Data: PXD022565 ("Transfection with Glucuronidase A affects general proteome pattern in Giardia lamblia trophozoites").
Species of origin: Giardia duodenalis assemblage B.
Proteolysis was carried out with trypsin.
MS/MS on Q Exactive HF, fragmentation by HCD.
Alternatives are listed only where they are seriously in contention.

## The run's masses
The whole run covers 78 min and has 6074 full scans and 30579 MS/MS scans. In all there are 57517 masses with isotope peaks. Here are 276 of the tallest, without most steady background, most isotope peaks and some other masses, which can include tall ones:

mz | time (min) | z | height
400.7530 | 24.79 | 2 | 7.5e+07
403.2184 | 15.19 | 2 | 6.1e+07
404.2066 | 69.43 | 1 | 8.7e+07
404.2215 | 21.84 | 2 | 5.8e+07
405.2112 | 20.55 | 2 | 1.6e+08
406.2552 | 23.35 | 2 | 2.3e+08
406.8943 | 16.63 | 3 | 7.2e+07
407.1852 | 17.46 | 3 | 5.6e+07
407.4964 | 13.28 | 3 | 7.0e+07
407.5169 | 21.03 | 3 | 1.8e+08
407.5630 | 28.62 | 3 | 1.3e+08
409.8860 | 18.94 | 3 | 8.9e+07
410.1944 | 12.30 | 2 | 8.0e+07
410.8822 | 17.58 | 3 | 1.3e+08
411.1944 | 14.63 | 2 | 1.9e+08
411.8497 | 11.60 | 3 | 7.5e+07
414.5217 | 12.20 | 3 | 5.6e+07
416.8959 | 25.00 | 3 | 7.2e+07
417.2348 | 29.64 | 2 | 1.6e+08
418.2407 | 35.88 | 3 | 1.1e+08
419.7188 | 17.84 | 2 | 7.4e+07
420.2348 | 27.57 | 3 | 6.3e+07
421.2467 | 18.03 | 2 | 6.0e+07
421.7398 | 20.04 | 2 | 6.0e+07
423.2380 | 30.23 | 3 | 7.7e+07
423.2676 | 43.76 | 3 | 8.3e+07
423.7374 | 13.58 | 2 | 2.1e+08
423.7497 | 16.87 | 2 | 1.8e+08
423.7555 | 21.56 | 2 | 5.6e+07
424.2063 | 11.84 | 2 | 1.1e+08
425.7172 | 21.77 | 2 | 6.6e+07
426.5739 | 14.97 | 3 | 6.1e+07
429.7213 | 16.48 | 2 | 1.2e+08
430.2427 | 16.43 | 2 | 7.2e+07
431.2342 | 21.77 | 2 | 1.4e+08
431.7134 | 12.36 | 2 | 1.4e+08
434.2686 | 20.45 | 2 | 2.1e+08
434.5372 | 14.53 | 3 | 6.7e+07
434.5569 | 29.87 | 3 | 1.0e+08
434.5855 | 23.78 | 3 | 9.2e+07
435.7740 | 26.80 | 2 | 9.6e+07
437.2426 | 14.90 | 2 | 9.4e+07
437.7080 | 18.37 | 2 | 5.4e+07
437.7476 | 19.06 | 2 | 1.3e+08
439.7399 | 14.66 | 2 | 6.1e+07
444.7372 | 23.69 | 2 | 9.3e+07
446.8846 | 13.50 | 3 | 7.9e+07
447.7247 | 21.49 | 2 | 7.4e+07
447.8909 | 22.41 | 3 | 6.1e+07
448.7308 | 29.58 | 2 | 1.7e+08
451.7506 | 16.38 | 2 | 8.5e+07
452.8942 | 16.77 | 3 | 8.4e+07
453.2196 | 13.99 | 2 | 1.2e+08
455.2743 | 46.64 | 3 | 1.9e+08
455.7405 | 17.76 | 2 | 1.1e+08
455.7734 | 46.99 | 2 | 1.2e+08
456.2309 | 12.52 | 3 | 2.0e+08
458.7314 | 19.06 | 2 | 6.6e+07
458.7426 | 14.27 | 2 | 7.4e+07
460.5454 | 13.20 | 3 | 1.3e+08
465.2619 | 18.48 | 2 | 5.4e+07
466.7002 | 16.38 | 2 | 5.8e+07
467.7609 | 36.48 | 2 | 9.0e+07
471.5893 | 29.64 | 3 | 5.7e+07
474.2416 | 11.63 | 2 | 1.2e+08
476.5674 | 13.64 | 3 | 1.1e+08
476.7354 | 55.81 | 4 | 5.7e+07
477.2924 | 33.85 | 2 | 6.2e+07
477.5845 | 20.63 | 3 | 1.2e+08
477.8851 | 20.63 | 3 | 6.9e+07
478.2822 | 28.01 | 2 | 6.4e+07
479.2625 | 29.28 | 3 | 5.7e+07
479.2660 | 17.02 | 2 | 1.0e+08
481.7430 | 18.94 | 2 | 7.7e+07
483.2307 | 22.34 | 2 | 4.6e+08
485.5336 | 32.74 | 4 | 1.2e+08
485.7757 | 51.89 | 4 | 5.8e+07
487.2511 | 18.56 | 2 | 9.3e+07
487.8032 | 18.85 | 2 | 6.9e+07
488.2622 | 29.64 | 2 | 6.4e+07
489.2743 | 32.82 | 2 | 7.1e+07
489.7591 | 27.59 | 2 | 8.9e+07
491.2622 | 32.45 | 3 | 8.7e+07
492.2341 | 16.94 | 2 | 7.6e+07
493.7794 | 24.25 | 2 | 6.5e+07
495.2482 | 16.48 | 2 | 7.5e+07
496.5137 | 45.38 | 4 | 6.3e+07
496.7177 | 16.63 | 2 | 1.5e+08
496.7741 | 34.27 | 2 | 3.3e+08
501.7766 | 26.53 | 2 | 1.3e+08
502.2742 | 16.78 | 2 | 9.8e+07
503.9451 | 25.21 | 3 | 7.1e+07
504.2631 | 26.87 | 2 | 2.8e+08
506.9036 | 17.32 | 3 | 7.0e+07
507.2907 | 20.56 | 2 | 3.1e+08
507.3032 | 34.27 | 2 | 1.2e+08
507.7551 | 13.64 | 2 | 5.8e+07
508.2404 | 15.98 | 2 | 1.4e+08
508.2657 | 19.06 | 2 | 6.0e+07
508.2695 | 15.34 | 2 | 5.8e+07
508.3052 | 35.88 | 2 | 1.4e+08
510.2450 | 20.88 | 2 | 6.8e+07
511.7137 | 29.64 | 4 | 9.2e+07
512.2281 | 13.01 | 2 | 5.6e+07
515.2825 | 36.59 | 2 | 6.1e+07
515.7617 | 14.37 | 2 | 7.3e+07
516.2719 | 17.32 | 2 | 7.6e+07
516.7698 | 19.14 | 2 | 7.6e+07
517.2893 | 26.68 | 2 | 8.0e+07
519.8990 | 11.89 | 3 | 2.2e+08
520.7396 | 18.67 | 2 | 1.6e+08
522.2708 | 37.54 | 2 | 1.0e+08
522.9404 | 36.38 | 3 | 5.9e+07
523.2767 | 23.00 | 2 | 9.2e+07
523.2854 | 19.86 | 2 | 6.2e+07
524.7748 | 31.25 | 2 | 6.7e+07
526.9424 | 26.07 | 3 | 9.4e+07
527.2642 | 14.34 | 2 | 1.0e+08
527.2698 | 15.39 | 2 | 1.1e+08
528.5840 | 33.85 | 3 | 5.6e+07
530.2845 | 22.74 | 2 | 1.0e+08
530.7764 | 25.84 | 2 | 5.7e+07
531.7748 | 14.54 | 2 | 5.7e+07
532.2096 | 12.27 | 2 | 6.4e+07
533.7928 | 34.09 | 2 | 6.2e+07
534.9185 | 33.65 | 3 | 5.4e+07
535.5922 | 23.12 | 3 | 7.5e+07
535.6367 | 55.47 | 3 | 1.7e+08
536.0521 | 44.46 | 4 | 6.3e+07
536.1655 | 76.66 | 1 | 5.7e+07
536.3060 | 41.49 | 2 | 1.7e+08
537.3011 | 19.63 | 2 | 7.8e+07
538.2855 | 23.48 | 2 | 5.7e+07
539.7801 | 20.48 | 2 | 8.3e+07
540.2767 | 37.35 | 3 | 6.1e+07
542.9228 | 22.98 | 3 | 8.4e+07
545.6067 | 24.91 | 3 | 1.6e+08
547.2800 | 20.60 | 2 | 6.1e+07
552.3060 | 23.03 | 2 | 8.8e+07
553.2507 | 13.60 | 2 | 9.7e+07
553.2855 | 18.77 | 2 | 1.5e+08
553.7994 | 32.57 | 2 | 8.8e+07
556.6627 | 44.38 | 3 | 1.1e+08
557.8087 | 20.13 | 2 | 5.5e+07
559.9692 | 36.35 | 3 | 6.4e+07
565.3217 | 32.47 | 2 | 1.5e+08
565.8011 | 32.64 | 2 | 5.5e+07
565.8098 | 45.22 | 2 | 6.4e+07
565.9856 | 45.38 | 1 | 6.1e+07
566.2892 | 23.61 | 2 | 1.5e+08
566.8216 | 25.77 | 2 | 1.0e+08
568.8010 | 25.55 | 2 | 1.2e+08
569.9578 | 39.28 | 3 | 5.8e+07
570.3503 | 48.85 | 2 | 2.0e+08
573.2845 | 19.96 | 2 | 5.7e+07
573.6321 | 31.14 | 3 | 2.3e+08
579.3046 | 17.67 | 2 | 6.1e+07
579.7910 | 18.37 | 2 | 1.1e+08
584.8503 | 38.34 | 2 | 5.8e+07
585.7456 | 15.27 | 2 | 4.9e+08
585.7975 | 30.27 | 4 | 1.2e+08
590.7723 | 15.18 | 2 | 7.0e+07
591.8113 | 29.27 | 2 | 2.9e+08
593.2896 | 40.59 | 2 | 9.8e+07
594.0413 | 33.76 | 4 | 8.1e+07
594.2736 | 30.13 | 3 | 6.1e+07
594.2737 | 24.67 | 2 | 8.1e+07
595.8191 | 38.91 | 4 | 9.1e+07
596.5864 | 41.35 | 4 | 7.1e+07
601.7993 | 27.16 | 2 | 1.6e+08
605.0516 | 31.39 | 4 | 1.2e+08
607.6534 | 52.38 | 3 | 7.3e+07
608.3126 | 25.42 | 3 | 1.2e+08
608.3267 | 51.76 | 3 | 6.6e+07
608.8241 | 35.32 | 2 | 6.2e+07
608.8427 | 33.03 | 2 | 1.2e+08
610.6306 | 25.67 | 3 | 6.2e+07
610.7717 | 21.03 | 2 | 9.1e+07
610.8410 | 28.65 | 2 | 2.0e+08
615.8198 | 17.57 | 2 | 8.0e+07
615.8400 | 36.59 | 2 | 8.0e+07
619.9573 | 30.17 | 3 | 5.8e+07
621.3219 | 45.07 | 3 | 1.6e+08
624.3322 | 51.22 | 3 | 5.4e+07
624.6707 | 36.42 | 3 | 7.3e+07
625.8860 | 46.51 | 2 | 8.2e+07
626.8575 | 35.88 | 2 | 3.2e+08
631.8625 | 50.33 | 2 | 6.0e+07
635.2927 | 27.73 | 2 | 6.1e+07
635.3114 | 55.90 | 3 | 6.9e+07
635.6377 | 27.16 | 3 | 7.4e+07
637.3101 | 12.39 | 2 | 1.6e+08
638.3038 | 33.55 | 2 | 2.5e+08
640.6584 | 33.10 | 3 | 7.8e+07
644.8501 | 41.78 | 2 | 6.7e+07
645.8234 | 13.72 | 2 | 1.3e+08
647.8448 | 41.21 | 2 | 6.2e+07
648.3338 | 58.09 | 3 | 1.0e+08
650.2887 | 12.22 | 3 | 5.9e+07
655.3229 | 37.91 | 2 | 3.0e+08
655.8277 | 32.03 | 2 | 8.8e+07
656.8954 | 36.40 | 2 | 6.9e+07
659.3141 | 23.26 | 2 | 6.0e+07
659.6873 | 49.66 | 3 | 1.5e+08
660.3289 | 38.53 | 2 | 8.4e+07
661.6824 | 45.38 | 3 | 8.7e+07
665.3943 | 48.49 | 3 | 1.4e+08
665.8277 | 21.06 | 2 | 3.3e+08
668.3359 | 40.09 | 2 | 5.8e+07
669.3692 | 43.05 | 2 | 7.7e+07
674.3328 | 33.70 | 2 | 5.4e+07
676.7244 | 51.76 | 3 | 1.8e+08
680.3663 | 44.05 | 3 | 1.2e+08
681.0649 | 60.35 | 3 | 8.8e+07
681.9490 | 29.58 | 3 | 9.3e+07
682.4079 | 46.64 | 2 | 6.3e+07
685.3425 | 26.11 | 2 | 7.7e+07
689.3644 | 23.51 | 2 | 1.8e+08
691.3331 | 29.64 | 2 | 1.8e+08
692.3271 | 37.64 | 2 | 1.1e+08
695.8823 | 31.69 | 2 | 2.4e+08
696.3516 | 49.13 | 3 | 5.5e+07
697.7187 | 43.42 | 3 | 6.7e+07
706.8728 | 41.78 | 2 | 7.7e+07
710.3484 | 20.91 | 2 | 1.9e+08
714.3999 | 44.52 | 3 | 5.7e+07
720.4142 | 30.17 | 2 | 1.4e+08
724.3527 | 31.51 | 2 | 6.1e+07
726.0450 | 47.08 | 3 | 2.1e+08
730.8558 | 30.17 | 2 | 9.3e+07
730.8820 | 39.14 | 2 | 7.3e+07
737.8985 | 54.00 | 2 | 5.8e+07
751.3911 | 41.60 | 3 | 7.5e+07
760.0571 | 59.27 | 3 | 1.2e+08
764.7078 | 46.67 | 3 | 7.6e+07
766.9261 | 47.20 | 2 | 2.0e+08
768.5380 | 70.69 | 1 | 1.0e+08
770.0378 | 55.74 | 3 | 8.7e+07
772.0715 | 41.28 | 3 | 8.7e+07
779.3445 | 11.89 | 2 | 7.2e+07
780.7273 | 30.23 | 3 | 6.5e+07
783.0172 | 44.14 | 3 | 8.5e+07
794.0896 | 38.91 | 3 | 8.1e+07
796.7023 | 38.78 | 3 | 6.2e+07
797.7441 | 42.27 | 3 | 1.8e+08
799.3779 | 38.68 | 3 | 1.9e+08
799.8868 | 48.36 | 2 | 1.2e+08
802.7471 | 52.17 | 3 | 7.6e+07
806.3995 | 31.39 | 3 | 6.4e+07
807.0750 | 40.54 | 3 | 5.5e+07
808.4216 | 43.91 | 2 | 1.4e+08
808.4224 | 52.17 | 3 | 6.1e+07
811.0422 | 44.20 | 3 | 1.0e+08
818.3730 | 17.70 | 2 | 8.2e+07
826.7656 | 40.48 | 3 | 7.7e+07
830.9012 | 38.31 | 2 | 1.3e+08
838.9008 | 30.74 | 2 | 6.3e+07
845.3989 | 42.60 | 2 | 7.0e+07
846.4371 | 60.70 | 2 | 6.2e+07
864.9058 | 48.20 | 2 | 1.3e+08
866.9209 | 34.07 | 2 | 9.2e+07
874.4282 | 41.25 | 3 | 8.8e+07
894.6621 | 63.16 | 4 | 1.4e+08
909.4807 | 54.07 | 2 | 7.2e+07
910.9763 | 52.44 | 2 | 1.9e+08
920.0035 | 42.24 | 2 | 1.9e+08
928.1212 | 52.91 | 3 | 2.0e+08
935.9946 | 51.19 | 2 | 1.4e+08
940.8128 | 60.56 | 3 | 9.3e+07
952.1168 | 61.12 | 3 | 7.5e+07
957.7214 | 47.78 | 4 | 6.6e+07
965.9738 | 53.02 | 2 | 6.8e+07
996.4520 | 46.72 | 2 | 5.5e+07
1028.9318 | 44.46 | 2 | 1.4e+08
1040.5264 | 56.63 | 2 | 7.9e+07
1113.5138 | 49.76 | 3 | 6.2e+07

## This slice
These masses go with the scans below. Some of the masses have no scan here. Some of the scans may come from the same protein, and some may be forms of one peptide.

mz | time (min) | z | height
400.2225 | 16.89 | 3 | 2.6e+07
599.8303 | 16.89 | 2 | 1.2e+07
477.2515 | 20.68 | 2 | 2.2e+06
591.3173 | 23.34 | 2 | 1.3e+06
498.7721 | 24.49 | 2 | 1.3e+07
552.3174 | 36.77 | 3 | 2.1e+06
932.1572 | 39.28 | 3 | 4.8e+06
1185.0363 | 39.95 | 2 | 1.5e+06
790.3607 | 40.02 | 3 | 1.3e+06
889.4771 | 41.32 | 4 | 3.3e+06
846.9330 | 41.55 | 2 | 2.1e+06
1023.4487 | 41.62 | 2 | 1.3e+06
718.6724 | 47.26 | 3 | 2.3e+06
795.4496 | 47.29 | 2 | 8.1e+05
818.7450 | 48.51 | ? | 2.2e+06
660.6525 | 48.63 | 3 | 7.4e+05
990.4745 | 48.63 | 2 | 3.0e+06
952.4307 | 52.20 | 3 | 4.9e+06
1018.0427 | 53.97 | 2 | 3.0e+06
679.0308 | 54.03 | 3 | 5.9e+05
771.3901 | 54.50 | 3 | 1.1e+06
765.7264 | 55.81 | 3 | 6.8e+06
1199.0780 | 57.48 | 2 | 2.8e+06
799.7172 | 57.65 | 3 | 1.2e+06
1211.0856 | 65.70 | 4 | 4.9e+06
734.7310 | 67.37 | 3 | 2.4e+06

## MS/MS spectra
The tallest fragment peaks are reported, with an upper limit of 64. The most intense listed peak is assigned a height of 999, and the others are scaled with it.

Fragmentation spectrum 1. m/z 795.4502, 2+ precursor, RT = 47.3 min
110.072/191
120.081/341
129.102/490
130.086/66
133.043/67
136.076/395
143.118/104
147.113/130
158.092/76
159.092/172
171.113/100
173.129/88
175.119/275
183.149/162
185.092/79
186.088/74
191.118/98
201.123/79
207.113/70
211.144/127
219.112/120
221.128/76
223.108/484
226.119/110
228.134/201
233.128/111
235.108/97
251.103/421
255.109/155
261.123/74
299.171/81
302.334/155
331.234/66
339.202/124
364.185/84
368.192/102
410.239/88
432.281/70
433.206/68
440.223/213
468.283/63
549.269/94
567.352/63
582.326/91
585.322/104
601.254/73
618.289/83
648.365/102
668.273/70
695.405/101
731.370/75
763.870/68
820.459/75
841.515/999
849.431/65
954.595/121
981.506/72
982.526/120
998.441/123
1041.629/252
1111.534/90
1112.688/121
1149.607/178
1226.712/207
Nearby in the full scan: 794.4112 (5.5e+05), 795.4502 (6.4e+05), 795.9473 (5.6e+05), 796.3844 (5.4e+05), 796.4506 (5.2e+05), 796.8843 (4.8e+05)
Peaks accounted for: [(841.52, "y8"), (129.10, "y1-H2O"), (223.11, "a2"), (251.10, "b2"), (136.08, "imm. Y"), (1041.63, "y10"), (1226.71, "y12"), (147.11, "y1"), (339.20, "internal IPQ"), (954.60, "y9"), (549.27, "b5"), (582.33, "internal PQLATA"), (410.24, "internal PQLA"), (364.19, "b3"), (618.29, "b6-H2O"), (299.17, "internal INA"), (731.37, "b7-H2O"), (432.28, "y4"), (130.09, "y1-NH3"), (331.23, "y3")]
Ranking: {"SYINASIPQLATALK": 0.99}

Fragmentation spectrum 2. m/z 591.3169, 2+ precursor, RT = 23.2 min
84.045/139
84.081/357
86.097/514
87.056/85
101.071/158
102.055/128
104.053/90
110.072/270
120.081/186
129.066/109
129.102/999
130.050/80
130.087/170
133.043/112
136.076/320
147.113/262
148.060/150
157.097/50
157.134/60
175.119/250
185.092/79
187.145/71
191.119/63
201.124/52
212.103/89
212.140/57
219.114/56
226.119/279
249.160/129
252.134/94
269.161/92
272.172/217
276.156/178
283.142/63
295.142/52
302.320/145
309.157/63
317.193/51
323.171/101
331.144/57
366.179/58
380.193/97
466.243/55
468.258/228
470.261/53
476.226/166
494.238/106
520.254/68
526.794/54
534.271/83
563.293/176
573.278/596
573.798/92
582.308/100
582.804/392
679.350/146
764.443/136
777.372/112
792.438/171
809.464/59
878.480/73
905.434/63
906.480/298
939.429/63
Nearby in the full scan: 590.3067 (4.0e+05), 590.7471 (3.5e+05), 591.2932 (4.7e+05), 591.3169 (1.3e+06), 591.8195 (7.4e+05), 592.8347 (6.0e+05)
Peaks accounted for: [(86.10, "imm. L/I"), (582.80, "precursor-NH3++"), (84.08, "imm. K-NH3"), (906.48, "b8"), (468.26, "b4"), (276.16, "y2"), (792.44, "b7"), (101.07, "imm. Q"), (148.06, "y1"), (679.35, "b6"), (84.05, "a1"), (764.44, "a7"), (102.06, "imm. E"), (582.31, "precursor-H2O++"), (87.06, "imm. N"), (130.05, "y1-H2O"), (878.48, "a8"), (526.79, "y9-H2O++")]
Ranking: {"[-17.0265]-QSLRPNLNKE": 0.99}
Protein: 60S ribosomal protein L29 (QR46_4354, A0A132NPH7)

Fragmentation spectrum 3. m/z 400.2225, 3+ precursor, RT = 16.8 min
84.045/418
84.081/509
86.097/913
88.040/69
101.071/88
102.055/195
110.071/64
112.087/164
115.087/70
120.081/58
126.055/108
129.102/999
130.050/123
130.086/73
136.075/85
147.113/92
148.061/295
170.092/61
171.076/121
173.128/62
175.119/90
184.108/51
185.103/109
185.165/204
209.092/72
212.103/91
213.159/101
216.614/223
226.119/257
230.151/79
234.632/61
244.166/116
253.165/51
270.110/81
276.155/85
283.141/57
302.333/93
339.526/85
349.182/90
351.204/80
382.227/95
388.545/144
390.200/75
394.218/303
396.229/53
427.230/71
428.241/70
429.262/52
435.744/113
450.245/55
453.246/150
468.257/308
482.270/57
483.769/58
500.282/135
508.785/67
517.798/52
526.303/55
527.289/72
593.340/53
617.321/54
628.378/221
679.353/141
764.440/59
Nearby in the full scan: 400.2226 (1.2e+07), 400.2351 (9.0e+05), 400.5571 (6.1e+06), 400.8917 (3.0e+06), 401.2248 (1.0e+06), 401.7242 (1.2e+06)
Peaks accounted for: [(86.10, "imm. L/I"), (84.08, "imm. K-NH3"), (84.05, "imm. E-H2O"), (468.26, "b4-NH3"), (394.22, "precursor-H2O+++"), (148.06, "y1"), (102.06, "imm. E"), (112.09, "imm. R-NH3"), (679.35, "b6-NH3"), (130.05, "y1-H2O"), (435.74, "y7++"), (349.18, "y6-NH3++"), (101.07, "a1"), (276.16, "y2"), (390.20, "y3"), (527.29, "y9-NH3++"), (427.23, "y7-NH3++"), (234.63, "b4-NH3++"), (483.77, "y8-NH3++"), (526.30, "b9++"), (617.32, "y5"), (396.23, "b7-H2O++")]
Ranking: {"QSLRPNLNKE": 0.99}
Protein: 60S ribosomal protein L29 (QR46_4354, A0A132NPH7)

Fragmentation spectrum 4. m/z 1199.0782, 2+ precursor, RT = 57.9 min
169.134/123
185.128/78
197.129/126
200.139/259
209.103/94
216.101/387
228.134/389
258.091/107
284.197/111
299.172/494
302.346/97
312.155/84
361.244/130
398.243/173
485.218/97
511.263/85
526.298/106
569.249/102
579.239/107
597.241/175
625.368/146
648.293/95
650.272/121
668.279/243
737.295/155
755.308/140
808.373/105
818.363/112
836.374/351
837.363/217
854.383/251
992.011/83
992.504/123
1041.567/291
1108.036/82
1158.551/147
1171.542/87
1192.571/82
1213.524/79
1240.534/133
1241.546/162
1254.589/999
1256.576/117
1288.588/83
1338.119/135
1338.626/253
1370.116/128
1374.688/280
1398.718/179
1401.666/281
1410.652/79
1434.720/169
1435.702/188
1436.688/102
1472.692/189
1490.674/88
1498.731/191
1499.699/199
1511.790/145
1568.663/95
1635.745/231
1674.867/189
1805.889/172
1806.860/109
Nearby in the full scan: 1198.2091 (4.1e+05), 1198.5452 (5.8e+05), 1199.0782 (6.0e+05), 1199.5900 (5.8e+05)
Peaks accounted for: [(1254.59, "y11"), (1401.67, "y12"), (1635.75, "y14"), (1472.69, "y13"), (1805.89, "y16"), (648.29, "b6"), (312.16, "b3-H2O")]
Ranking: {"DTIFNGIYAFPGPC[+57.0215]GTYFVTR selected as M+1": 0.90}

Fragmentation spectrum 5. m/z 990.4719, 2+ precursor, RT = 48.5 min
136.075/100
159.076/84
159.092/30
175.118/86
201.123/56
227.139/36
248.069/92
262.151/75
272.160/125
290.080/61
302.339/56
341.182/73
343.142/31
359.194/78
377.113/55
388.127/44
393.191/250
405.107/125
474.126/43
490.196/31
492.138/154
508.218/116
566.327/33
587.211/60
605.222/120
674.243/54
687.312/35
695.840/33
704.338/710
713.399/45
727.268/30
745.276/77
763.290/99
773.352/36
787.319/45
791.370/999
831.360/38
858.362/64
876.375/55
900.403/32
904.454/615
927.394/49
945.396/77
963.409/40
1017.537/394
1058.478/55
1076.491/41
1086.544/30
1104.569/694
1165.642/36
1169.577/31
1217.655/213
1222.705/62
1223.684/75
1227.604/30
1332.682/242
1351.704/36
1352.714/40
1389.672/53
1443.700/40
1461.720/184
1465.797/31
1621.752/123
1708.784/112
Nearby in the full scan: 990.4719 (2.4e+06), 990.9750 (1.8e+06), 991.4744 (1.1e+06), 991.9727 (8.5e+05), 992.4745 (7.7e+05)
Peaks accounted for: [(791.37, "y7"), (704.34, "y6"), (1104.57, "y10"), (904.45, "y8"), (1017.54, "y9"), (393.19, "y3"), (1332.68, "y12"), (1217.66, "y11"), (1461.72, "y13"), (492.14, "internal SC[+57.0215]ED"), (405.11, "internal C[+57.0215]ED"), (272.16, "b3"), (1621.75, "y14"), (508.22, "y4"), (1708.78, "y15"), (763.29, "b7"), (248.07, "internal SC[+57.0215]"), (175.12, "y1"), (159.08, "b2"), (359.19, "b4"), (745.28, "b7-H2O"), (945.40, "b9-H2O"), (262.15, "y2"), (341.18, "b4-H2O"), (858.36, "b8-H2O"), (290.08, "internal C[+57.0215]E"), (201.12, "internal LS"), (876.38, "b8"), (1058.48, "b10-H2O"), (377.11, "internal SC[+57.0215]E"), (1076.49, "b10"), (1443.70, "y13-H2O"), (963.41, "b9"), (773.35, "y7-H2O"), (687.31, "y6-NH3"), (490.20, "internal LSC[+57.0215]E")]
Ranking: {"SALSC[+57.0215]EDLSLLSPVDMSR": 0.99}

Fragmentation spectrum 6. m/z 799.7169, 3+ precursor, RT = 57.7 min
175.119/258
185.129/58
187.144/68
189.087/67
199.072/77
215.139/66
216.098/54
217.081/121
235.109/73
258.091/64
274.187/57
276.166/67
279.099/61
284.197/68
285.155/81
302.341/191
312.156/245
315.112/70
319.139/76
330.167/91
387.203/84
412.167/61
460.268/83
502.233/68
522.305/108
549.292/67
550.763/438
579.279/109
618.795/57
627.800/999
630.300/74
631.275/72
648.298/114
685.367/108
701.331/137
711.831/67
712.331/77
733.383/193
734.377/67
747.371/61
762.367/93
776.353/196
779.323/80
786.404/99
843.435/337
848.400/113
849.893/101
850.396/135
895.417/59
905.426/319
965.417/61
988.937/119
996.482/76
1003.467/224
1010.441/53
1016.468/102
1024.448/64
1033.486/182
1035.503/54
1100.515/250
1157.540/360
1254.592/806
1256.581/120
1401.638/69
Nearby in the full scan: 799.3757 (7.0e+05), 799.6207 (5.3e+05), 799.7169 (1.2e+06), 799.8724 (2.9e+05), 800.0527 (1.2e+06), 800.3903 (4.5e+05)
Peaks accounted for: [(627.80, "y11++"), (1254.59, "y11"), (550.76, "y9++"), (1157.54, "y10"), (843.44, "y7"), (175.12, "y1"), (1100.52, "y9"), (312.16, "b3-H2O"), (1003.47, "y8"), (701.33, "y12++"), (217.08, "b2"), (648.30, "b6"), (579.28, "y10++"), (522.31, "y4"), (685.37, "y5"), (330.17, "b3"), (285.16, "internal NGI"), (199.07, "b2-H2O"), (319.14, "internal FNG"), (235.11, "internal YA"), (631.28, "b6-NH3"), (315.11, "internal GPC[+57.0215]"), (502.23, "y8++"), (187.14, "internal TI-CO"), (189.09, "a2"), (276.17, "y2"), (215.14, "internal TI"), (258.09, "internal PC[+57.0215]"), (412.17, "internal PGPC[+57.0215]"), (618.80, "y11-H2O++")]
Ranking: {"DTIFNGIYAFPGPC[+57.0215]GTYFVTR selected as M+1": 0.60, "DTIFN[+0.9840]GIYAFPGPC[+57.0215]GTYFVTR": 0.40}
A deamidated peptide is hard to tell from a heavier isotope of the unmodified one.

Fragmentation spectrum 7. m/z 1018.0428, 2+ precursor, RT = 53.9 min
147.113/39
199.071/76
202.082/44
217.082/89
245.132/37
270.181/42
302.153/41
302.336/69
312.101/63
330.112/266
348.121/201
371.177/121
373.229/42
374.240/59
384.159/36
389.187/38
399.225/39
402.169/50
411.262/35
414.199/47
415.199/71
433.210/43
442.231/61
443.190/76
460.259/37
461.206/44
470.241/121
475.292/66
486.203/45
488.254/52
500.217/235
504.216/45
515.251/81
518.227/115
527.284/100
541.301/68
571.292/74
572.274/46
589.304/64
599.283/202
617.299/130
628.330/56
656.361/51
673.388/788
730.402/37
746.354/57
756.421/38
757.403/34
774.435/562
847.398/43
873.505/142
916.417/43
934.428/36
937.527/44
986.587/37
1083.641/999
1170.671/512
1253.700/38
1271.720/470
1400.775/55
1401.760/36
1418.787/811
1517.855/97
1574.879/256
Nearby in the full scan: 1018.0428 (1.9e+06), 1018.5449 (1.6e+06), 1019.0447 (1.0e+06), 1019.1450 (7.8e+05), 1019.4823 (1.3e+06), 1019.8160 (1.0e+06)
Peaks accounted for: [(1083.64, "y10"), (1418.79, "y13"), (673.39, "y6"), (774.44, "y7"), (1170.67, "y11"), (1271.72, "y12"), (330.11, "b3-H2O"), (1574.88, "y15"), (500.22, "b5-H2O"), (599.28, "b6-H2O"), (348.12, "b3"), (873.51, "y8"), (617.30, "b6"), (518.23, "b5"), (527.28, "internal PTTNI"), (1517.86, "y14"), (217.08, "b2"), (199.07, "b2-H2O"), (475.29, "y4"), (589.30, "a6"), (374.24, "y3"), (746.35, "b7-H2O"), (1400.78, "y13-H2O"), (656.36, "y6-NH3"), (414.20, "internal PTTN"), (461.21, "b4"), (433.21, "a4"), (847.40, "b8-H2O"), (270.18, "internal LGV"), (302.15, "internal MLG"), (147.11, "y1"), (399.23, "internal TSPL"), (389.19, "internal SMLG"), (1253.70, "y12-H2O"), (756.42, "y7-H2O"), (986.59, "y9"), (245.13, "internal ML"), (934.43, "b9-H2O"), (1401.76, "y13-NH3"), (411.26, "internal PLVT"), (757.40, "y7-NH3")]
Ranking: {"ESMLGVFTSPLVTPTTNIK": 0.99}

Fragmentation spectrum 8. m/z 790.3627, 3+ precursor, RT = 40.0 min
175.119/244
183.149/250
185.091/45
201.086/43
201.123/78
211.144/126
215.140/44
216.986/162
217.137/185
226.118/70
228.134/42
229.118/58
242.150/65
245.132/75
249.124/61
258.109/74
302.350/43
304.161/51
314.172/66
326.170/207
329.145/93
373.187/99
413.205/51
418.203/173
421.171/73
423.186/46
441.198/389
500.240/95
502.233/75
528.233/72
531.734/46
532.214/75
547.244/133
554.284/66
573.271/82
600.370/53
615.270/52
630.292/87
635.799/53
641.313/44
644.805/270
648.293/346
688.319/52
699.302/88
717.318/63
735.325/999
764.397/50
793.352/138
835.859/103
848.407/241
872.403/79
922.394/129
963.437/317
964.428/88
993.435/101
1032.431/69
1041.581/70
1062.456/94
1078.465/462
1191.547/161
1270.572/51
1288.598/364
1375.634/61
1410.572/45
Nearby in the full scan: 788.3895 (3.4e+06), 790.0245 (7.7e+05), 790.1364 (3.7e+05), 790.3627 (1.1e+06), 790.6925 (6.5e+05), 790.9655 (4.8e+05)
Peaks accounted for: [(735.33, "y6"), (1078.47, "y9"), (441.20, "internal PLDD"), (1288.60, "y11"), (648.29, "y5"), (963.44, "y8"), (644.81, "y11++"), (183.15, "internal PL-CO"), (175.12, "y1"), (848.41, "y7"), (326.17, "internal PLD"), (217.14, "a2"), (418.20, "y3"), (1191.55, "y10"), (793.35, "b7"), (547.24, "y4"), (922.39, "b8"), (211.14, "internal PL"), (993.44, "b9"), (373.19, "b3"), (329.15, "internal QEA"), (630.29, "b6"), (573.27, "b5"), (201.12, "internal LS"), (245.13, "b2"), (502.23, "b4"), (258.11, "internal QE"), (421.17, "internal EAGY"), (554.28, "internal PLDDL"), (242.15, "internal LQ"), (717.32, "y6-H2O"), (1375.63, "y12"), (229.12, "internal LD"), (635.80, "y11-H2O++"), (688.32, "y12++"), (304.16, "y2"), (413.21, "internal SPLD"), (185.09, "internal SP"), (641.31, "internal PLDDLS"), (201.09, "internal EA")]
Ranking: {"MLQEAGYEASPLDDLSTENER selected as M+1": 0.99}

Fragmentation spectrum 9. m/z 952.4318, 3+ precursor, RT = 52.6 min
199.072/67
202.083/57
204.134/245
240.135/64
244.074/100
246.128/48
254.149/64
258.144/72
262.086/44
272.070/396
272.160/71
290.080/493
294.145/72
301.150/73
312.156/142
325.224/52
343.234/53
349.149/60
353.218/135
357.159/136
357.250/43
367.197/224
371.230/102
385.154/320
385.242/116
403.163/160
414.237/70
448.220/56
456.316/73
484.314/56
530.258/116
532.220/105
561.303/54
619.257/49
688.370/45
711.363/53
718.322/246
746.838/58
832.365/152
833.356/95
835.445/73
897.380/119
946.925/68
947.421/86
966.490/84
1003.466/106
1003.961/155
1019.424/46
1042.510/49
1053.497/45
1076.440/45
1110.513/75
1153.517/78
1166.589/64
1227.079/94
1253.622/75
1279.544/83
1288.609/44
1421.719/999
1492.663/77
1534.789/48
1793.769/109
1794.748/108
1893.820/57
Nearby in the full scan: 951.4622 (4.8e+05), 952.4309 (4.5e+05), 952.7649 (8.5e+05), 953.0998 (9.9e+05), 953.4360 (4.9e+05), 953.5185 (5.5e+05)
Peaks accounted for: [(290.08, "b2"), (272.07, "b2-H2O"), (385.15, "b3-H2O"), (718.32, "y6"), (204.13, "y2"), (367.20, "y3"), (403.16, "b3"), (1003.96, "y17++ iso1"), (832.37, "b7-H2O"), (897.38, "y15++"), (530.26, "y4"), (1793.77, "y15"), (1003.47, "y17++"), (532.22, "b4-H2O"), (833.36, "y7"), (1227.08, "y21++"), (947.42, "y16++ iso1"), (1279.54, "y10"), (1153.52, "y20++"), (1492.66, "y12"), (301.15, "internal SNV"), (414.24, "internal SNVL"), (946.93, "y16++"), (349.15, "internal FSN"), (746.84, "y12++"), (202.08, "internal SN"), (448.22, "internal FSNV"), (619.26, "b5-H2O"), (1019.42, "y8"), (262.09, "a2")]
Ranking: {"EC[+57.0215]IFSNVLVGEDGRPYWDGMYYGK": 0.99}

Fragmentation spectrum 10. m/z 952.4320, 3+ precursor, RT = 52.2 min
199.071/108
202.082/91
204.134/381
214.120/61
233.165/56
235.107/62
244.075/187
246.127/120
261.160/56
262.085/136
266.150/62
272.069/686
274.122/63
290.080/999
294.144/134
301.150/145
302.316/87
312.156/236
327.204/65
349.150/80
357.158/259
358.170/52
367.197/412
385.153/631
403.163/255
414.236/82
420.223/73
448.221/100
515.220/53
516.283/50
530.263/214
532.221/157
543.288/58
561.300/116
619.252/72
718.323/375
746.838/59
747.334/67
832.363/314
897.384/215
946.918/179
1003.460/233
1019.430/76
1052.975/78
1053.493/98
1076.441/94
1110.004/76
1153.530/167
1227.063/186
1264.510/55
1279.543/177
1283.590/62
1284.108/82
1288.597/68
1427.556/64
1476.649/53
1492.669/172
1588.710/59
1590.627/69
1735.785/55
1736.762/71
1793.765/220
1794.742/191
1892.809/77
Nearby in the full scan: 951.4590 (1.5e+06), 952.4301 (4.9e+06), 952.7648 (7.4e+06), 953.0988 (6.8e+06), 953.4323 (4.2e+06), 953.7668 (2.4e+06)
Same precursor as scan 9 and at about the same time. The peaks in common include that scan's y12, y12++, y15, y15++, y16++, y17++, y20++ and y21++.
Peaks accounted for: [(290.08, "b2"), (272.07, "b2-H2O"), (385.15, "b3-H2O"), (367.20, "y3"), (204.13, "y2"), (718.32, "y6"), (832.36, "b7-H2O"), (403.16, "b3"), (1003.46, "y17++"), (1793.77, "y15"), (897.38, "y15++"), (530.26, "y4"), (1227.06, "y21++"), (946.92, "y16++"), (1279.54, "y10"), (1492.67, "y12"), (1153.53, "y20++"), (532.22, "b4-H2O"), (301.15, "internal SNV"), (262.09, "a2"), (246.13, "internal C[+57.0215]I-CO"), (448.22, "internal FSNV"), (202.08, "internal SN"), (414.24, "internal SNVL"), (349.15, "internal FSN"), (1892.81, "y16"), (1019.43, "y8"), (1110.00, "y19++"), (619.25, "b5-H2O"), (747.33, "y12++ iso1"), (327.20, "internal NVL"), (274.12, "internal C[+57.0215]I"), (235.11, "internal FS"), (214.12, "internal NV"), (746.84, "y12++"), (261.16, "internal IF"), (233.17, "internal IF-CO")]
Ranking: {"EC[+57.0215]IFSNVLVGEDGRPYWDGMYYGK": 0.99}

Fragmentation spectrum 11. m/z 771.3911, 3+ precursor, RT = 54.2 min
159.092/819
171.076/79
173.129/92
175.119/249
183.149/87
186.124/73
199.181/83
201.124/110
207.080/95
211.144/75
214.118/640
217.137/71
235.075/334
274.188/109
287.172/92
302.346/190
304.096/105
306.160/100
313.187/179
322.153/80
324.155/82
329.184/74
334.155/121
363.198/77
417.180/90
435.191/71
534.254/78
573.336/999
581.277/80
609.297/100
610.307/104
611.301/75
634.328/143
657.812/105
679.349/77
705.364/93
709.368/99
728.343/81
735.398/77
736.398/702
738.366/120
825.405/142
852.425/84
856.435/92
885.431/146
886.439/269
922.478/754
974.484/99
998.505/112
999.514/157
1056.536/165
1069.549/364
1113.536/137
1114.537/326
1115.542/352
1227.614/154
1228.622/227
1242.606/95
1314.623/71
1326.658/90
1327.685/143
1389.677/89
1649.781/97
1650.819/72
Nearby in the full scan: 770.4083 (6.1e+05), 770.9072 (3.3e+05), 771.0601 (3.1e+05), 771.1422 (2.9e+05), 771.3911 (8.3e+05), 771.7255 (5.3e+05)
Peaks accounted for: [(573.34, "y5"), (159.09, "imm. W"), (922.48, "y7"), (736.40, "y6"), (1069.55, "y8"), (235.08, "b2"), (175.12, "y1"), (1056.54, "b10"), (825.41, "y13++"), (334.16, "internal WF"), (201.12, "internal SI"), (304.10, "b3-H2O"), (306.16, "internal WF-CO"), (1649.78, "y13"), (207.08, "a2"), (1242.61, "b11"), (173.13, "internal SI-CO"), (287.17, "y5++"), (1326.66, "y10"), (417.18, "b4-H2O"), (1389.68, "b12"), (183.15, "internal PI-CO"), (324.16, "internal PPE"), (728.34, "y11++"), (171.08, "b2-CH4SO"), (534.25, "b5"), (363.20, "y3"), (211.14, "internal PI"), (435.19, "b4")]
Ranking: {"M[+15.9949]SSIVKPPEAWFWYPITSR selected as M+1": 0.99}

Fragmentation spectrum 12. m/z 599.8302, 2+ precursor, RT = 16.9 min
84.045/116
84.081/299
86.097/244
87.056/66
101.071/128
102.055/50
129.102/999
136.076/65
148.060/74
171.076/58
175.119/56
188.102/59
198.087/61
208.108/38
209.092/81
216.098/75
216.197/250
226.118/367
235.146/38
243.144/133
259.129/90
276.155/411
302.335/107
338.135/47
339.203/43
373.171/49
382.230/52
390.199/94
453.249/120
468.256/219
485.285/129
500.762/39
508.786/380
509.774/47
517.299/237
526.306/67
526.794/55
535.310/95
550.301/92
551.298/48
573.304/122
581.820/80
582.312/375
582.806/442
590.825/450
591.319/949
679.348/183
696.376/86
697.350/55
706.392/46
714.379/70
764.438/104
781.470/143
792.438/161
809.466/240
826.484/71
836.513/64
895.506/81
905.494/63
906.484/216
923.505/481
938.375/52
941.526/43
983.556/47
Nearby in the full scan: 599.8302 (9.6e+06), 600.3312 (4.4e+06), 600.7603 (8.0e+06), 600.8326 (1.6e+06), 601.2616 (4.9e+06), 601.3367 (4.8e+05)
The same neutral mass as scan 3, at another charge and at about the same time. Recurring here: that scan's b9++, y1, y2 and y3.
Peaks accounted for: [(591.32, "precursor-NH3++"), (923.51, "b8"), (590.83, "precursor-H2O++"), (276.16, "y2"), (84.08, "imm. K-NH3"), (86.10, "imm. L/I"), (809.47, "b7"), (517.30, "b9-H2O++"), (468.26, "b4-NH3"), (906.48, "b8-NH3"), (679.35, "b6-NH3"), (792.44, "b7-NH3"), (781.47, "a7"), (243.14, "internal NK"), (485.29, "b4"), (101.07, "a1"), (453.25, "b8-H2O++"), (84.05, "imm. E-H2O"), (390.20, "y3"), (259.13, "y2-NH3"), (696.38, "b6"), (895.51, "a8"), (216.10, "b2"), (148.06, "y1"), (714.38, "y6"), (526.31, "b9++"), (87.06, "imm. N"), (905.49, "b8-H2O"), (198.09, "b2-H2O"), (188.10, "a2"), (526.79, "y9-H2O++"), (697.35, "y6-NH3"), (102.06, "imm. E"), (373.17, "y3-NH3"), (983.56, "y8")]
Ranking: {"QSLRPNLNKE": 0.99}
Protein: 60S ribosomal protein L29 (QR46_4354, A0A132NPH7)

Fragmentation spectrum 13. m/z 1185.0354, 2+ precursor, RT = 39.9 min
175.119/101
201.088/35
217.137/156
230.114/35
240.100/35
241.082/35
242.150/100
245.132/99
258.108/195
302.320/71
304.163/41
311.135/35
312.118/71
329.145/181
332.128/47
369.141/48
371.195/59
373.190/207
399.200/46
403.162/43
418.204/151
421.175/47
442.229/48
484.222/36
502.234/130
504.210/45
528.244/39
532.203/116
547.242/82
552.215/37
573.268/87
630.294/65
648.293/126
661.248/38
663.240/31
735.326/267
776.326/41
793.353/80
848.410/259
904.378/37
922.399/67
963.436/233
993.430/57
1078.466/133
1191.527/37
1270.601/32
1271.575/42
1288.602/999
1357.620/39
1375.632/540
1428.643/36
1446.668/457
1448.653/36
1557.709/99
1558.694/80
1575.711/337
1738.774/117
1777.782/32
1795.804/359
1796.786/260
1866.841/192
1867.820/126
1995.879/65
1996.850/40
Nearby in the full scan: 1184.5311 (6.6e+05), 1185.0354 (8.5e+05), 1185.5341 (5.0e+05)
Peaks accounted for: [(1288.60, "y11"), (1375.63, "y12"), (1446.67, "y13"), (1795.80, "y16"), (1575.71, "y14"), (735.33, "y6"), (848.41, "y7"), (963.44, "y8"), (373.19, "b3"), (258.11, "internal QE"), (1866.84, "y17"), (329.15, "internal QEA"), (217.14, "a2"), (418.20, "y3"), (1078.47, "y9"), (502.23, "b4"), (648.29, "y5"), (1738.77, "y15"), (175.12, "y1"), (242.15, "internal LQ"), (1557.71, "y14-H2O"), (245.13, "b2"), (573.27, "b5"), (547.24, "y4"), (793.35, "b7"), (1558.69, "y14-NH3"), (922.40, "b8"), (630.29, "b6"), (1995.88, "y18"), (371.20, "internal LQE"), (993.43, "b9"), (442.23, "internal LQEA"), (421.18, "internal EAGY"), (1271.58, "y11-NH3"), (776.33, "b7-NH3"), (304.16, "y2"), (1357.62, "y12-H2O"), (904.38, "b8-H2O"), (484.22, "b4-H2O"), (311.14, "internal QEA-H2O"), (201.09, "internal EA"), (240.10, "internal QE-H2O"), (230.11, "internal QE-CO"), (1777.78, "y16-H2O"), (1270.60, "y11-H2O")]
Ranking: {"MLQEAGYEASPLDDLSTENER selected as M+1": 0.99}

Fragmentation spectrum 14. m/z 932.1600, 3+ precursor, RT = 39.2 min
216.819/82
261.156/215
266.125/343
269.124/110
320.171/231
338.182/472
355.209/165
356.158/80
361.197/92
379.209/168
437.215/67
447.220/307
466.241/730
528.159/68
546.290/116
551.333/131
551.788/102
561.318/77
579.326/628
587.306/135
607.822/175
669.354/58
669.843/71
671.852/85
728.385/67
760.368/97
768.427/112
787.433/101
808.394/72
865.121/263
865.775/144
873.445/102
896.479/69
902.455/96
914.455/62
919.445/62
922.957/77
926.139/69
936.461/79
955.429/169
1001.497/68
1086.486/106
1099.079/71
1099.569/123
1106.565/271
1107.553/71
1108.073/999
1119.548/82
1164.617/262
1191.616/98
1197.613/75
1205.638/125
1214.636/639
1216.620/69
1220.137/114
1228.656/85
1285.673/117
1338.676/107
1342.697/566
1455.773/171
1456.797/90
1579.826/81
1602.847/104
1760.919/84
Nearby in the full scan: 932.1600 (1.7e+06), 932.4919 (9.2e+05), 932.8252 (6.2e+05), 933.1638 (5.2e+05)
Peaks accounted for: [(1108.07, "y22++"), (466.24, "b4"), (1214.64, "y11"), (579.33, "b5"), (1342.70, "y13"), (338.18, "b3"), (266.13, "internal HQ"), (447.22, "y4"), (865.12, "y25+++"), (1164.62, "y23++"), (320.17, "b3-H2O"), (261.16, "y2"), (607.82, "y11++"), (1455.77, "y14"), (379.21, "internal IHQ"), (587.31, "b12-H2O++"), (551.33, "a5"), (1099.57, "y10-H2O"), (1285.67, "y12"), (546.29, "y5"), (1220.14, "y24-NH3++"), (269.12, "internal PGN"), (1338.68, "b13"), (1602.85, "y15"), (551.79, "b11-H2O++"), (873.45, "b18-H2O++"), (787.43, "y7"), (1191.62, "b12"), (902.46, "y8"), (1228.66, "y24++"), (671.85, "y13++"), (1760.92, "y17"), (1579.83, "b16"), (356.16, "internal PGNS"), (561.32, "b5-H2O"), (1197.61, "y11-NH3"), (669.84, "b13++"), (926.14, "precursor-NH3+++"), (669.35, "internal PSKDQL")]
Ranking: {"SIHQLPGNSVSAFIGAPSKDQLVGENK selected as M+1": 0.99}

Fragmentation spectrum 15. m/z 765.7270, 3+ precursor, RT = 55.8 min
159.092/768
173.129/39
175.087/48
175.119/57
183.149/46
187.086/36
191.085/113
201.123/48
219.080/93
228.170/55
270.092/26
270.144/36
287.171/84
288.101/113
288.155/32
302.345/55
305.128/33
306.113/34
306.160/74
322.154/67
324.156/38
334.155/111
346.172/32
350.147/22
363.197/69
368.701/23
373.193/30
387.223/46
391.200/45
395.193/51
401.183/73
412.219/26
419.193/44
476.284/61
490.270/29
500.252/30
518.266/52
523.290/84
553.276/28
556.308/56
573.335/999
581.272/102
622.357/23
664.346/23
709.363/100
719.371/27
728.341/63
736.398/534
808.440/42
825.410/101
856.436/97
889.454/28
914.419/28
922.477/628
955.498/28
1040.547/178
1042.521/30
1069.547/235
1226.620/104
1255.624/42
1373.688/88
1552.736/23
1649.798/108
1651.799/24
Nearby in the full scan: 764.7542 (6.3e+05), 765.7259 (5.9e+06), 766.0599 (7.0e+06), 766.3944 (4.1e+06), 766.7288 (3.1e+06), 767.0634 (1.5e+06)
Peaks accounted for: [(573.34, "y5"), (159.09, "imm. W"), (922.48, "y7"), (736.40, "y6"), (1069.55, "y8"), (1040.55, "b10"), (288.10, "b3-H2O"), (191.09, "a2"), (334.16, "internal WF"), (1649.80, "y13"), (1226.62, "b11"), (581.27, "internal PPEAW"), (825.41, "y13++"), (219.08, "b2"), (1373.69, "b12"), (287.17, "y5++"), (306.16, "internal WF-CO"), (401.18, "b4-H2O"), (363.20, "y3"), (322.15, "internal WY-CO"), (728.34, "internal PPEAWF"), (476.28, "y4"), (175.12, "y1"), (556.31, "y5-NH3"), (228.17, "internal VK"), (518.27, "b5"), (395.19, "internal PPEA"), (201.12, "internal SI"), (387.22, "internal SSIV"), (391.20, "a4"), (419.19, "b4"), (1255.62, "y9"), (173.13, "internal SI-CO"), (324.16, "internal PPE"), (270.14, "internal SSI-H2O"), (306.11, "b3"), (346.17, "y3-NH3"), (288.16, "internal SSI"), (500.25, "b5-H2O"), (490.27, "a5"), (889.45, "y14++"), (719.37, "y6-NH3"), (412.22, "b8-NH3++"), (368.70, "y6++"), (1552.74, "y12"), (350.15, "internal WY")]
Ranking: {"MSSIVKPPEAWFWYPITSR": 0.99}

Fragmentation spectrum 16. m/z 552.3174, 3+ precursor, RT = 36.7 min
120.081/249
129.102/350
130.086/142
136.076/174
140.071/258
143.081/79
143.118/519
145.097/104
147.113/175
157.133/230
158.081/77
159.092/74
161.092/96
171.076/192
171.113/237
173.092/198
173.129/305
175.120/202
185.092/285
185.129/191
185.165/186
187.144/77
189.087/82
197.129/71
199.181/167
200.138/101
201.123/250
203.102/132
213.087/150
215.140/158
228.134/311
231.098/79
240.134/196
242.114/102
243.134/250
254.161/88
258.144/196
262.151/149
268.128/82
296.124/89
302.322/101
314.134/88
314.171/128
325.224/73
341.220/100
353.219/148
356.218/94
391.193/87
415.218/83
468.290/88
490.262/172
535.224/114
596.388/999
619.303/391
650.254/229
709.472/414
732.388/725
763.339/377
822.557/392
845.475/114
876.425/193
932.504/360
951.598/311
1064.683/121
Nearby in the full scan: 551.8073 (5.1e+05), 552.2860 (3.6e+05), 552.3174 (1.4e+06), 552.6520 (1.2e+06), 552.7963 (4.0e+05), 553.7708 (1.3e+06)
Peaks accounted for: [(596.39, "y5"), (709.47, "y6"), (822.56, "y7"), (129.10, "y1-H2O"), (951.60, "y8"), (147.11, "y1"), (213.09, "b2-H2O"), (130.09, "y1-NH3"), (203.10, "a2"), (314.17, "internal ALE"), (1064.68, "y9"), (356.22, "internal LEI"), (314.13, "b3-H2O"), (415.22, "internal TALE"), (231.10, "b2"), (325.22, "y3-H2O")]
Ranking: {"ETTSTALEIIPRPVK": 0.99}

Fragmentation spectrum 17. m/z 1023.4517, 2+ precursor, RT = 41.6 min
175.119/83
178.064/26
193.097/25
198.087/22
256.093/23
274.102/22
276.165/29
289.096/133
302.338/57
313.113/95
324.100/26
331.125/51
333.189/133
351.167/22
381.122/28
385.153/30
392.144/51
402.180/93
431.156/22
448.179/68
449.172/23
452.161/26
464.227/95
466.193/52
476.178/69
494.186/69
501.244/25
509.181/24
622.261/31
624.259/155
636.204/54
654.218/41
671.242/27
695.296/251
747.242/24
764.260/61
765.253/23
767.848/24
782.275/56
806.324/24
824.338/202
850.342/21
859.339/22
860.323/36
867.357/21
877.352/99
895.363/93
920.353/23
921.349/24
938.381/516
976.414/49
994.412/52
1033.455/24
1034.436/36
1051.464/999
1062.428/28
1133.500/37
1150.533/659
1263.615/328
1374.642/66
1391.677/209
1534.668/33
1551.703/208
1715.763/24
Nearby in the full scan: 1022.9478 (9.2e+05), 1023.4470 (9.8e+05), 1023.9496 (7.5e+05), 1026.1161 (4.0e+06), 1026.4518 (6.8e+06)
Peaks accounted for: [(1051.46, "y9"), (1150.53, "y10"), (938.38, "y8"), (1263.62, "y11"), (695.30, "y6"), (1391.68, "y12"), (1551.70, "y13"), (824.34, "y7"), (624.26, "y5"), (289.10, "internal C[+57.0215]Q"), (333.19, "y3"), (877.35, "b8-H2O"), (464.23, "y4"), (313.11, "b4-H2O"), (402.18, "internal C[+57.0215]QL"), (895.36, "b8"), (175.12, "y1"), (494.19, "b5"), (476.18, "b5-H2O"), (1374.64, "y12-NH3"), (764.26, "b7-H2O"), (782.28, "b7"), (636.20, "b6-H2O"), (466.19, "a5"), (331.13, "b4"), (976.41, "b9-H2O"), (654.22, "b6"), (1133.50, "y10-NH3"), (1034.44, "y9-NH3"), (1534.67, "y13-NH3"), (276.17, "y2"), (381.12, "internal GYC[+57.0215]"), (324.10, "internal YC[+57.0215]"), (452.16, "internal YC[+57.0215]Q"), (921.35, "y8-NH3"), (767.85, "y13-NH3++"), (509.18, "internal GYC[+57.0215]Q"), (1033.46, "y9-H2O"), (806.32, "y7-H2O"), (765.25, "b7-NH3"), (256.09, "b3-H2O"), (274.10, "b3")]
Ranking: {"DGTGYC[+57.0215]QLVLNEAC[+57.0215]MGTR selected as M+1": 0.99}

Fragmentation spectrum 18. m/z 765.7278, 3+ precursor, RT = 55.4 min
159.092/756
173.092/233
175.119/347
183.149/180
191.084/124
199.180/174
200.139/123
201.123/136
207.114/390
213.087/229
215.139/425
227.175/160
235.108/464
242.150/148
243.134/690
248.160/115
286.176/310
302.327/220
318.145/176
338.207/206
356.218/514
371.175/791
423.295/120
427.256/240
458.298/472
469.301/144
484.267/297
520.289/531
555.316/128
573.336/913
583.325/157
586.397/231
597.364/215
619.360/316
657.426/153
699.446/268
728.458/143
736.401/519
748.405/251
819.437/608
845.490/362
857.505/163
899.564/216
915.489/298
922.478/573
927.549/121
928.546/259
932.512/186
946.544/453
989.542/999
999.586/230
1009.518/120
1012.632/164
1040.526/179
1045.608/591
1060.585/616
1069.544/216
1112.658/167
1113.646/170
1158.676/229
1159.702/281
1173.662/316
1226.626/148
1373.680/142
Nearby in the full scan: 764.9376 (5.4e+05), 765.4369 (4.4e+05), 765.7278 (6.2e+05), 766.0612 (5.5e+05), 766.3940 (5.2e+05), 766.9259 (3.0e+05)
The same precursor as scan 15 and at about the same time. The peaks in common include scan 15's b11, b12, y1, y5, y6, y7 and y8.
Peaks accounted for: [(573.34, "y5"), (159.09, "imm. W"), (922.48, "y7"), (736.40, "y6"), (175.12, "y1"), (1069.54, "y8"), (1226.63, "b11"), (1373.68, "b12"), (191.08, "a2")]
Ranking: {"MSSIVKPPEAWFWYPITSR": 0.90}
Another precursor seems to contribute: EIILAGLAEVPFTR [z=2] - b2 243.13, b3 356.22, b4 469.30, y4 520.29, b6 597.36, y5 619.36, y7 819.44, y9 989.54, y10 1060.59, y11 1173.66

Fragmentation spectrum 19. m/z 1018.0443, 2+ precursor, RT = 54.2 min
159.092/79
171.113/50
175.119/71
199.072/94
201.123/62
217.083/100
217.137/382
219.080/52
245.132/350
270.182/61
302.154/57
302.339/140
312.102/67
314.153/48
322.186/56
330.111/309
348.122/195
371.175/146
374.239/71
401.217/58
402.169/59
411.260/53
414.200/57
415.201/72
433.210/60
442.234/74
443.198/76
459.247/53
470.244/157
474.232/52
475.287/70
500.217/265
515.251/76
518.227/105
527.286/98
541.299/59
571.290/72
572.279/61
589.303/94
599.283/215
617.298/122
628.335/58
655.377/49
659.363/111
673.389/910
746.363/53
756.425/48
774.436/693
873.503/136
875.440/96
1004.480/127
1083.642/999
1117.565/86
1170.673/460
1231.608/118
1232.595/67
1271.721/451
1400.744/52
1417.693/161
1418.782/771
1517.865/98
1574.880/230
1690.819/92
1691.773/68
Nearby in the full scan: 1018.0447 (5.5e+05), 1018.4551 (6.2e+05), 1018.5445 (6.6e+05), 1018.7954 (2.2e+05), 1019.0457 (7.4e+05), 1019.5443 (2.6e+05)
The same precursor as scan 7 and at about the same time. Shared peaks include that scan's y7, y8, y10, y11, y12, y13, y14 and y15.
Peaks accounted for: [(1083.64, "y10"), (673.39, "y6"), (1418.78, "y13"), (774.44, "y7"), (1170.67, "y11"), (1271.72, "y12"), (217.14, "internal ML-CO"), (245.13, "internal ML"), (330.11, "b3-H2O"), (500.22, "b5-H2O"), (1574.88, "y15"), (599.28, "b6-H2O"), (348.12, "b3"), (873.50, "y8"), (617.30, "b6"), (518.23, "b5"), (217.08, "b2"), (527.29, "internal PTTNI"), (1517.87, "y14"), (199.07, "b2-H2O"), (589.30, "a6"), (443.20, "b4-H2O"), (374.24, "y3"), (475.29, "y4"), (201.12, "internal VT"), (270.18, "internal LGV"), (433.21, "internal FTSP"), (414.20, "internal PTTN"), (302.15, "internal MLG"), (411.26, "internal PLVT"), (219.08, "internal SM"), (171.11, "internal LG"), (655.38, "y6-H2O"), (756.43, "y7-H2O")]
Ranking: {"ESMLGVFTSPLVTPTTNIK": 0.99}

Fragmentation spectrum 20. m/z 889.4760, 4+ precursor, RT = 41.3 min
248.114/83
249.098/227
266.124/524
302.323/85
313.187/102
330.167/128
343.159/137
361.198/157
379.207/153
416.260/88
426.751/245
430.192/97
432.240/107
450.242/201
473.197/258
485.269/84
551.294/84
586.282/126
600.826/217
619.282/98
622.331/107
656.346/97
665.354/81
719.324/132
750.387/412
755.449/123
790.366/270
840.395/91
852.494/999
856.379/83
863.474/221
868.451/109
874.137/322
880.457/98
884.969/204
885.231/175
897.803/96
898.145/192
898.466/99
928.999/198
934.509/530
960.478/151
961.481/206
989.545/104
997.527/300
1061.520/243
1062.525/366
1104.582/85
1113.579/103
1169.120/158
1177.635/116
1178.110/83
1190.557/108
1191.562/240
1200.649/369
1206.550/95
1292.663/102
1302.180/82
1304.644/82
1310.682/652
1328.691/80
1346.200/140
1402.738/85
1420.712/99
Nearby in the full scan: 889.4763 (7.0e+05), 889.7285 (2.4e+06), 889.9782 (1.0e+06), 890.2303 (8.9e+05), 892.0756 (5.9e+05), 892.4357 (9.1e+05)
Peaks accounted for: [(852.49, "y7"), (1310.68, "y23++"), (934.51, "b9"), (266.12, "b2"), (750.39, "b7"), (1200.65, "y10"), (874.14, "y23+++"), (997.53, "y17++"), (426.75, "y7++"), (249.10, "b2-NH3"), (863.47, "b8"), (600.83, "y10++"), (884.97, "precursor-NH3++++"), (450.24, "b4"), (929.00, "y16++"), (898.15, "y24+++ iso1"), (1169.12, "y20++"), (361.20, "b3-H2O"), (379.21, "b3"), (1346.20, "y24++"), (330.17, "internal VET"), (755.45, "y6"), (1177.64, "b22++"), (432.24, "b8++"), (622.33, "b6"), (989.55, "y8"), (1113.58, "b21++"), (313.19, "internal QLA"), (656.35, "y11-NH3++"), (897.80, "y24+++"), (416.26, "y3"), (1402.74, "y25++"), (1104.58, "y19++"), (551.29, "b5"), (248.11, "b2-H2O"), (1302.18, "y23-NH3++"), (665.35, "y17+++"), (1328.69, "y11")]
Ranking: {"HQLATAQLAPSVETLHSTQLVQPNHPPLELQR selected as M+1": 0.99}

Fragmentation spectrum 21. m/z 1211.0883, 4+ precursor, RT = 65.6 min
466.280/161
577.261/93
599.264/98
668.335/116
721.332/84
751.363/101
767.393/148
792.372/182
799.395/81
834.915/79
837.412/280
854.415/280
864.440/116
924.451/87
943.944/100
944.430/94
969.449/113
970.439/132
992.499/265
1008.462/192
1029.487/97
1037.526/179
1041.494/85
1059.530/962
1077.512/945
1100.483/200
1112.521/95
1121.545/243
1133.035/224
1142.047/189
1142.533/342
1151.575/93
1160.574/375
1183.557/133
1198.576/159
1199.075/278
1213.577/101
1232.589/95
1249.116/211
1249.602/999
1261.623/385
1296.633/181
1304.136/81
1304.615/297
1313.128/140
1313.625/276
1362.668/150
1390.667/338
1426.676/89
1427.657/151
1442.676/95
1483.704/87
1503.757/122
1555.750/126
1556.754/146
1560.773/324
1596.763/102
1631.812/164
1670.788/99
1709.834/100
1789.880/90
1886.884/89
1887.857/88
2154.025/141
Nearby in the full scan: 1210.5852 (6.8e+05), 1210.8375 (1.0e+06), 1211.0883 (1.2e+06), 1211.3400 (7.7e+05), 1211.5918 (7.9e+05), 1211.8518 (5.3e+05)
Peaks accounted for: no ion series assigned
Ranking: no peptide assigned

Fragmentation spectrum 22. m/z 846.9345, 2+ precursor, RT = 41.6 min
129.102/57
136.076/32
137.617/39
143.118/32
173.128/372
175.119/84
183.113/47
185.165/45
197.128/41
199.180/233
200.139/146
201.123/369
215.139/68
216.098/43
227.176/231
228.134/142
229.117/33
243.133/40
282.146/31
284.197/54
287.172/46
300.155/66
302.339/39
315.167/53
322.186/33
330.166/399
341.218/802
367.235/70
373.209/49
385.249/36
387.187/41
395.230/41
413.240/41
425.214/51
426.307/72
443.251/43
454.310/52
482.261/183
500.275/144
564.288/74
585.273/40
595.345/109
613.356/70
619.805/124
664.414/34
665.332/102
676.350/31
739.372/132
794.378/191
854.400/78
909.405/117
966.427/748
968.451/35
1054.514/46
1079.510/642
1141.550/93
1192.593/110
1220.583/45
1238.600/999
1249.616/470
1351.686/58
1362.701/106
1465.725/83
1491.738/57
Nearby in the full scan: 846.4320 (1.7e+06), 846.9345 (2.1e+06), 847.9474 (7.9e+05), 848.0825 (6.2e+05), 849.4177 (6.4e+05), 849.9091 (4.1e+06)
Peaks accounted for: [(341.22, "internal GIIG"), (966.43, "y9"), (1079.51, "y10"), (1249.62, "y12"), (330.17, "b3"), (173.13, "a2"), (201.12, "b2"), (199.18, "internal II-CO"), (227.18, "internal II"), (794.38, "y7"), (482.26, "b5-H2O"), (500.28, "b5"), (909.41, "y8"), (1192.59, "y11"), (595.35, "b6-H2O"), (1362.70, "y13"), (665.33, "y6"), (175.12, "y1"), (564.29, "y5"), (613.36, "b6"), (215.14, "internal EI-CO"), (300.16, "internal EIG"), (1491.74, "y14"), (284.20, "internal IGI"), (183.11, "b2-H2O"), (216.10, "internal TGG"), (443.25, "b4"), (413.24, "internal EIGI"), (243.13, "internal EI"), (229.12, "internal VE"), (322.19, "y2"), (282.15, "internal EIG-H2O")]
Ranking: {"TVEIGIIGDETGGQFR selected as M+1": 0.99}

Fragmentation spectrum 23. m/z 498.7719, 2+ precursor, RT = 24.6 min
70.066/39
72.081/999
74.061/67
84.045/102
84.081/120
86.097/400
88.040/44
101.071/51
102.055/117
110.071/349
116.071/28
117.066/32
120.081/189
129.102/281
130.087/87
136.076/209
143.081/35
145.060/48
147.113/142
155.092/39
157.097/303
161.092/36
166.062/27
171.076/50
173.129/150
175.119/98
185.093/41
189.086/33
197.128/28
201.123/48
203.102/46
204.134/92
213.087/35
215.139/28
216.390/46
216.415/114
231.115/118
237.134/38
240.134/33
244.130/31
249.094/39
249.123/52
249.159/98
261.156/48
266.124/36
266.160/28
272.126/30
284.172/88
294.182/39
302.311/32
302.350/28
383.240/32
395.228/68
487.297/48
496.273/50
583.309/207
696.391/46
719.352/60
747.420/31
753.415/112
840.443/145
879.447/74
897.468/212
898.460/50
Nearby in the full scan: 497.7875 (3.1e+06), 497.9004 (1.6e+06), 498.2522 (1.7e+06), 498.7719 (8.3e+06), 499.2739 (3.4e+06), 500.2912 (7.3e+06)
Peaks accounted for: [(72.08, "imm. V"), (86.10, "imm. L/I"), (157.10, "b2"), (129.10, "a2"), (897.47, "y9"), (583.31, "y5"), (120.08, "imm. F"), (173.13, "internal LS-CO"), (840.44, "y8"), (147.11, "y1"), (84.08, "imm. K-NH3"), (231.12, "internal TF-H2O"), (753.42, "y7"), (130.09, "y1-NH3"), (879.45, "y9-H2O"), (395.23, "y3"), (74.06, "imm. T"), (249.12, "internal TF"), (496.27, "y4"), (171.08, "internal ST-H2O"), (145.06, "internal GS"), (201.12, "internal LS"), (696.39, "y6"), (203.10, "internal TT"), (185.09, "internal TT-H2O"), (294.18, "y2"), (161.09, "internal ST-CO"), (189.09, "internal ST"), (117.07, "internal GS-CO"), (244.13, "b3")]
Ranking: {"VGSGLSTTFK": 0.99}

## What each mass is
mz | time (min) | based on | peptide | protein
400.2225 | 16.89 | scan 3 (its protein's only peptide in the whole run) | QSLRPNLNKE | 60S ribosomal protein L29 (A0A132NPH7) (rests on one peptide)
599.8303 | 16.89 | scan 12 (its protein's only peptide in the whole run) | QSLRPNLNKE | 60S ribosomal protein L29 (A0A132NPH7) (rests on one peptide)
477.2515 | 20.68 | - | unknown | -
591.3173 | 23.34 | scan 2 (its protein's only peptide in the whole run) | [-17.0265]-QSLRPNLNKE | 60S ribosomal protein L29 (A0A132NPH7) (rests on one peptide)
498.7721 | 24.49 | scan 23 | VGSGLSTTFK | -
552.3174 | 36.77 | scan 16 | ETTSTALEIIPRPVK | -
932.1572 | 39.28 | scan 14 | SIHQLPGNSVSAFIGAPSKDQLVGENK selected as M+1 | -
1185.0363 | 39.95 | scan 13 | MLQEAGYEASPLDDLSTENER selected as M+1 | -
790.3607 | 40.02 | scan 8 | MLQEAGYEASPLDDLSTENER selected as M+1 | -
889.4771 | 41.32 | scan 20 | HQLATAQLAPSVETLHSTQLVQPNHPPLELQR selected as M+1 | -
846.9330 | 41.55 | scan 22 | TVEIGIIGDETGGQFR selected as M+1 | -
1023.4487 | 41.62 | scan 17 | DGTGYC[+57.0215]QLVLNEAC[+57.0215]MGTR selected as M+1 | -
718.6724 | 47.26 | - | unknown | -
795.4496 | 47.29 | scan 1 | SYINASIPQLATALK | -
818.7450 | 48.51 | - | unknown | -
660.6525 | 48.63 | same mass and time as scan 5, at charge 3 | SALSC[+57.0215]EDLSLLSPVDMSR | -
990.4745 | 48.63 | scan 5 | SALSC[+57.0215]EDLSLLSPVDMSR | -
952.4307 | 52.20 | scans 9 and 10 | EC[+57.0215]IFSNVLVGEDGRPYWDGMYYGK | -
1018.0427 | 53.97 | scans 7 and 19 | ESMLGVFTSPLVTPTTNIK | -
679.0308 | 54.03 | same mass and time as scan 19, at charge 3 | ESMLGVFTSPLVTPTTNIK | -
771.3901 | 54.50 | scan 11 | M[+15.9949]SSIVKPPEAWFWYPITSR selected as M+1 | -
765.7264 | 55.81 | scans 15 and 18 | MSSIVKPPEAWFWYPITSR | -
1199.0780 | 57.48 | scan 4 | DTIFNGIYAFPGPC[+57.0215]GTYFVTR selected as M+1 | -
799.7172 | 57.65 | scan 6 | DTIFNGIYAFPGPC[+57.0215]GTYFVTR selected as M+1 (uncertain) | -
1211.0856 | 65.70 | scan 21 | unknown | -
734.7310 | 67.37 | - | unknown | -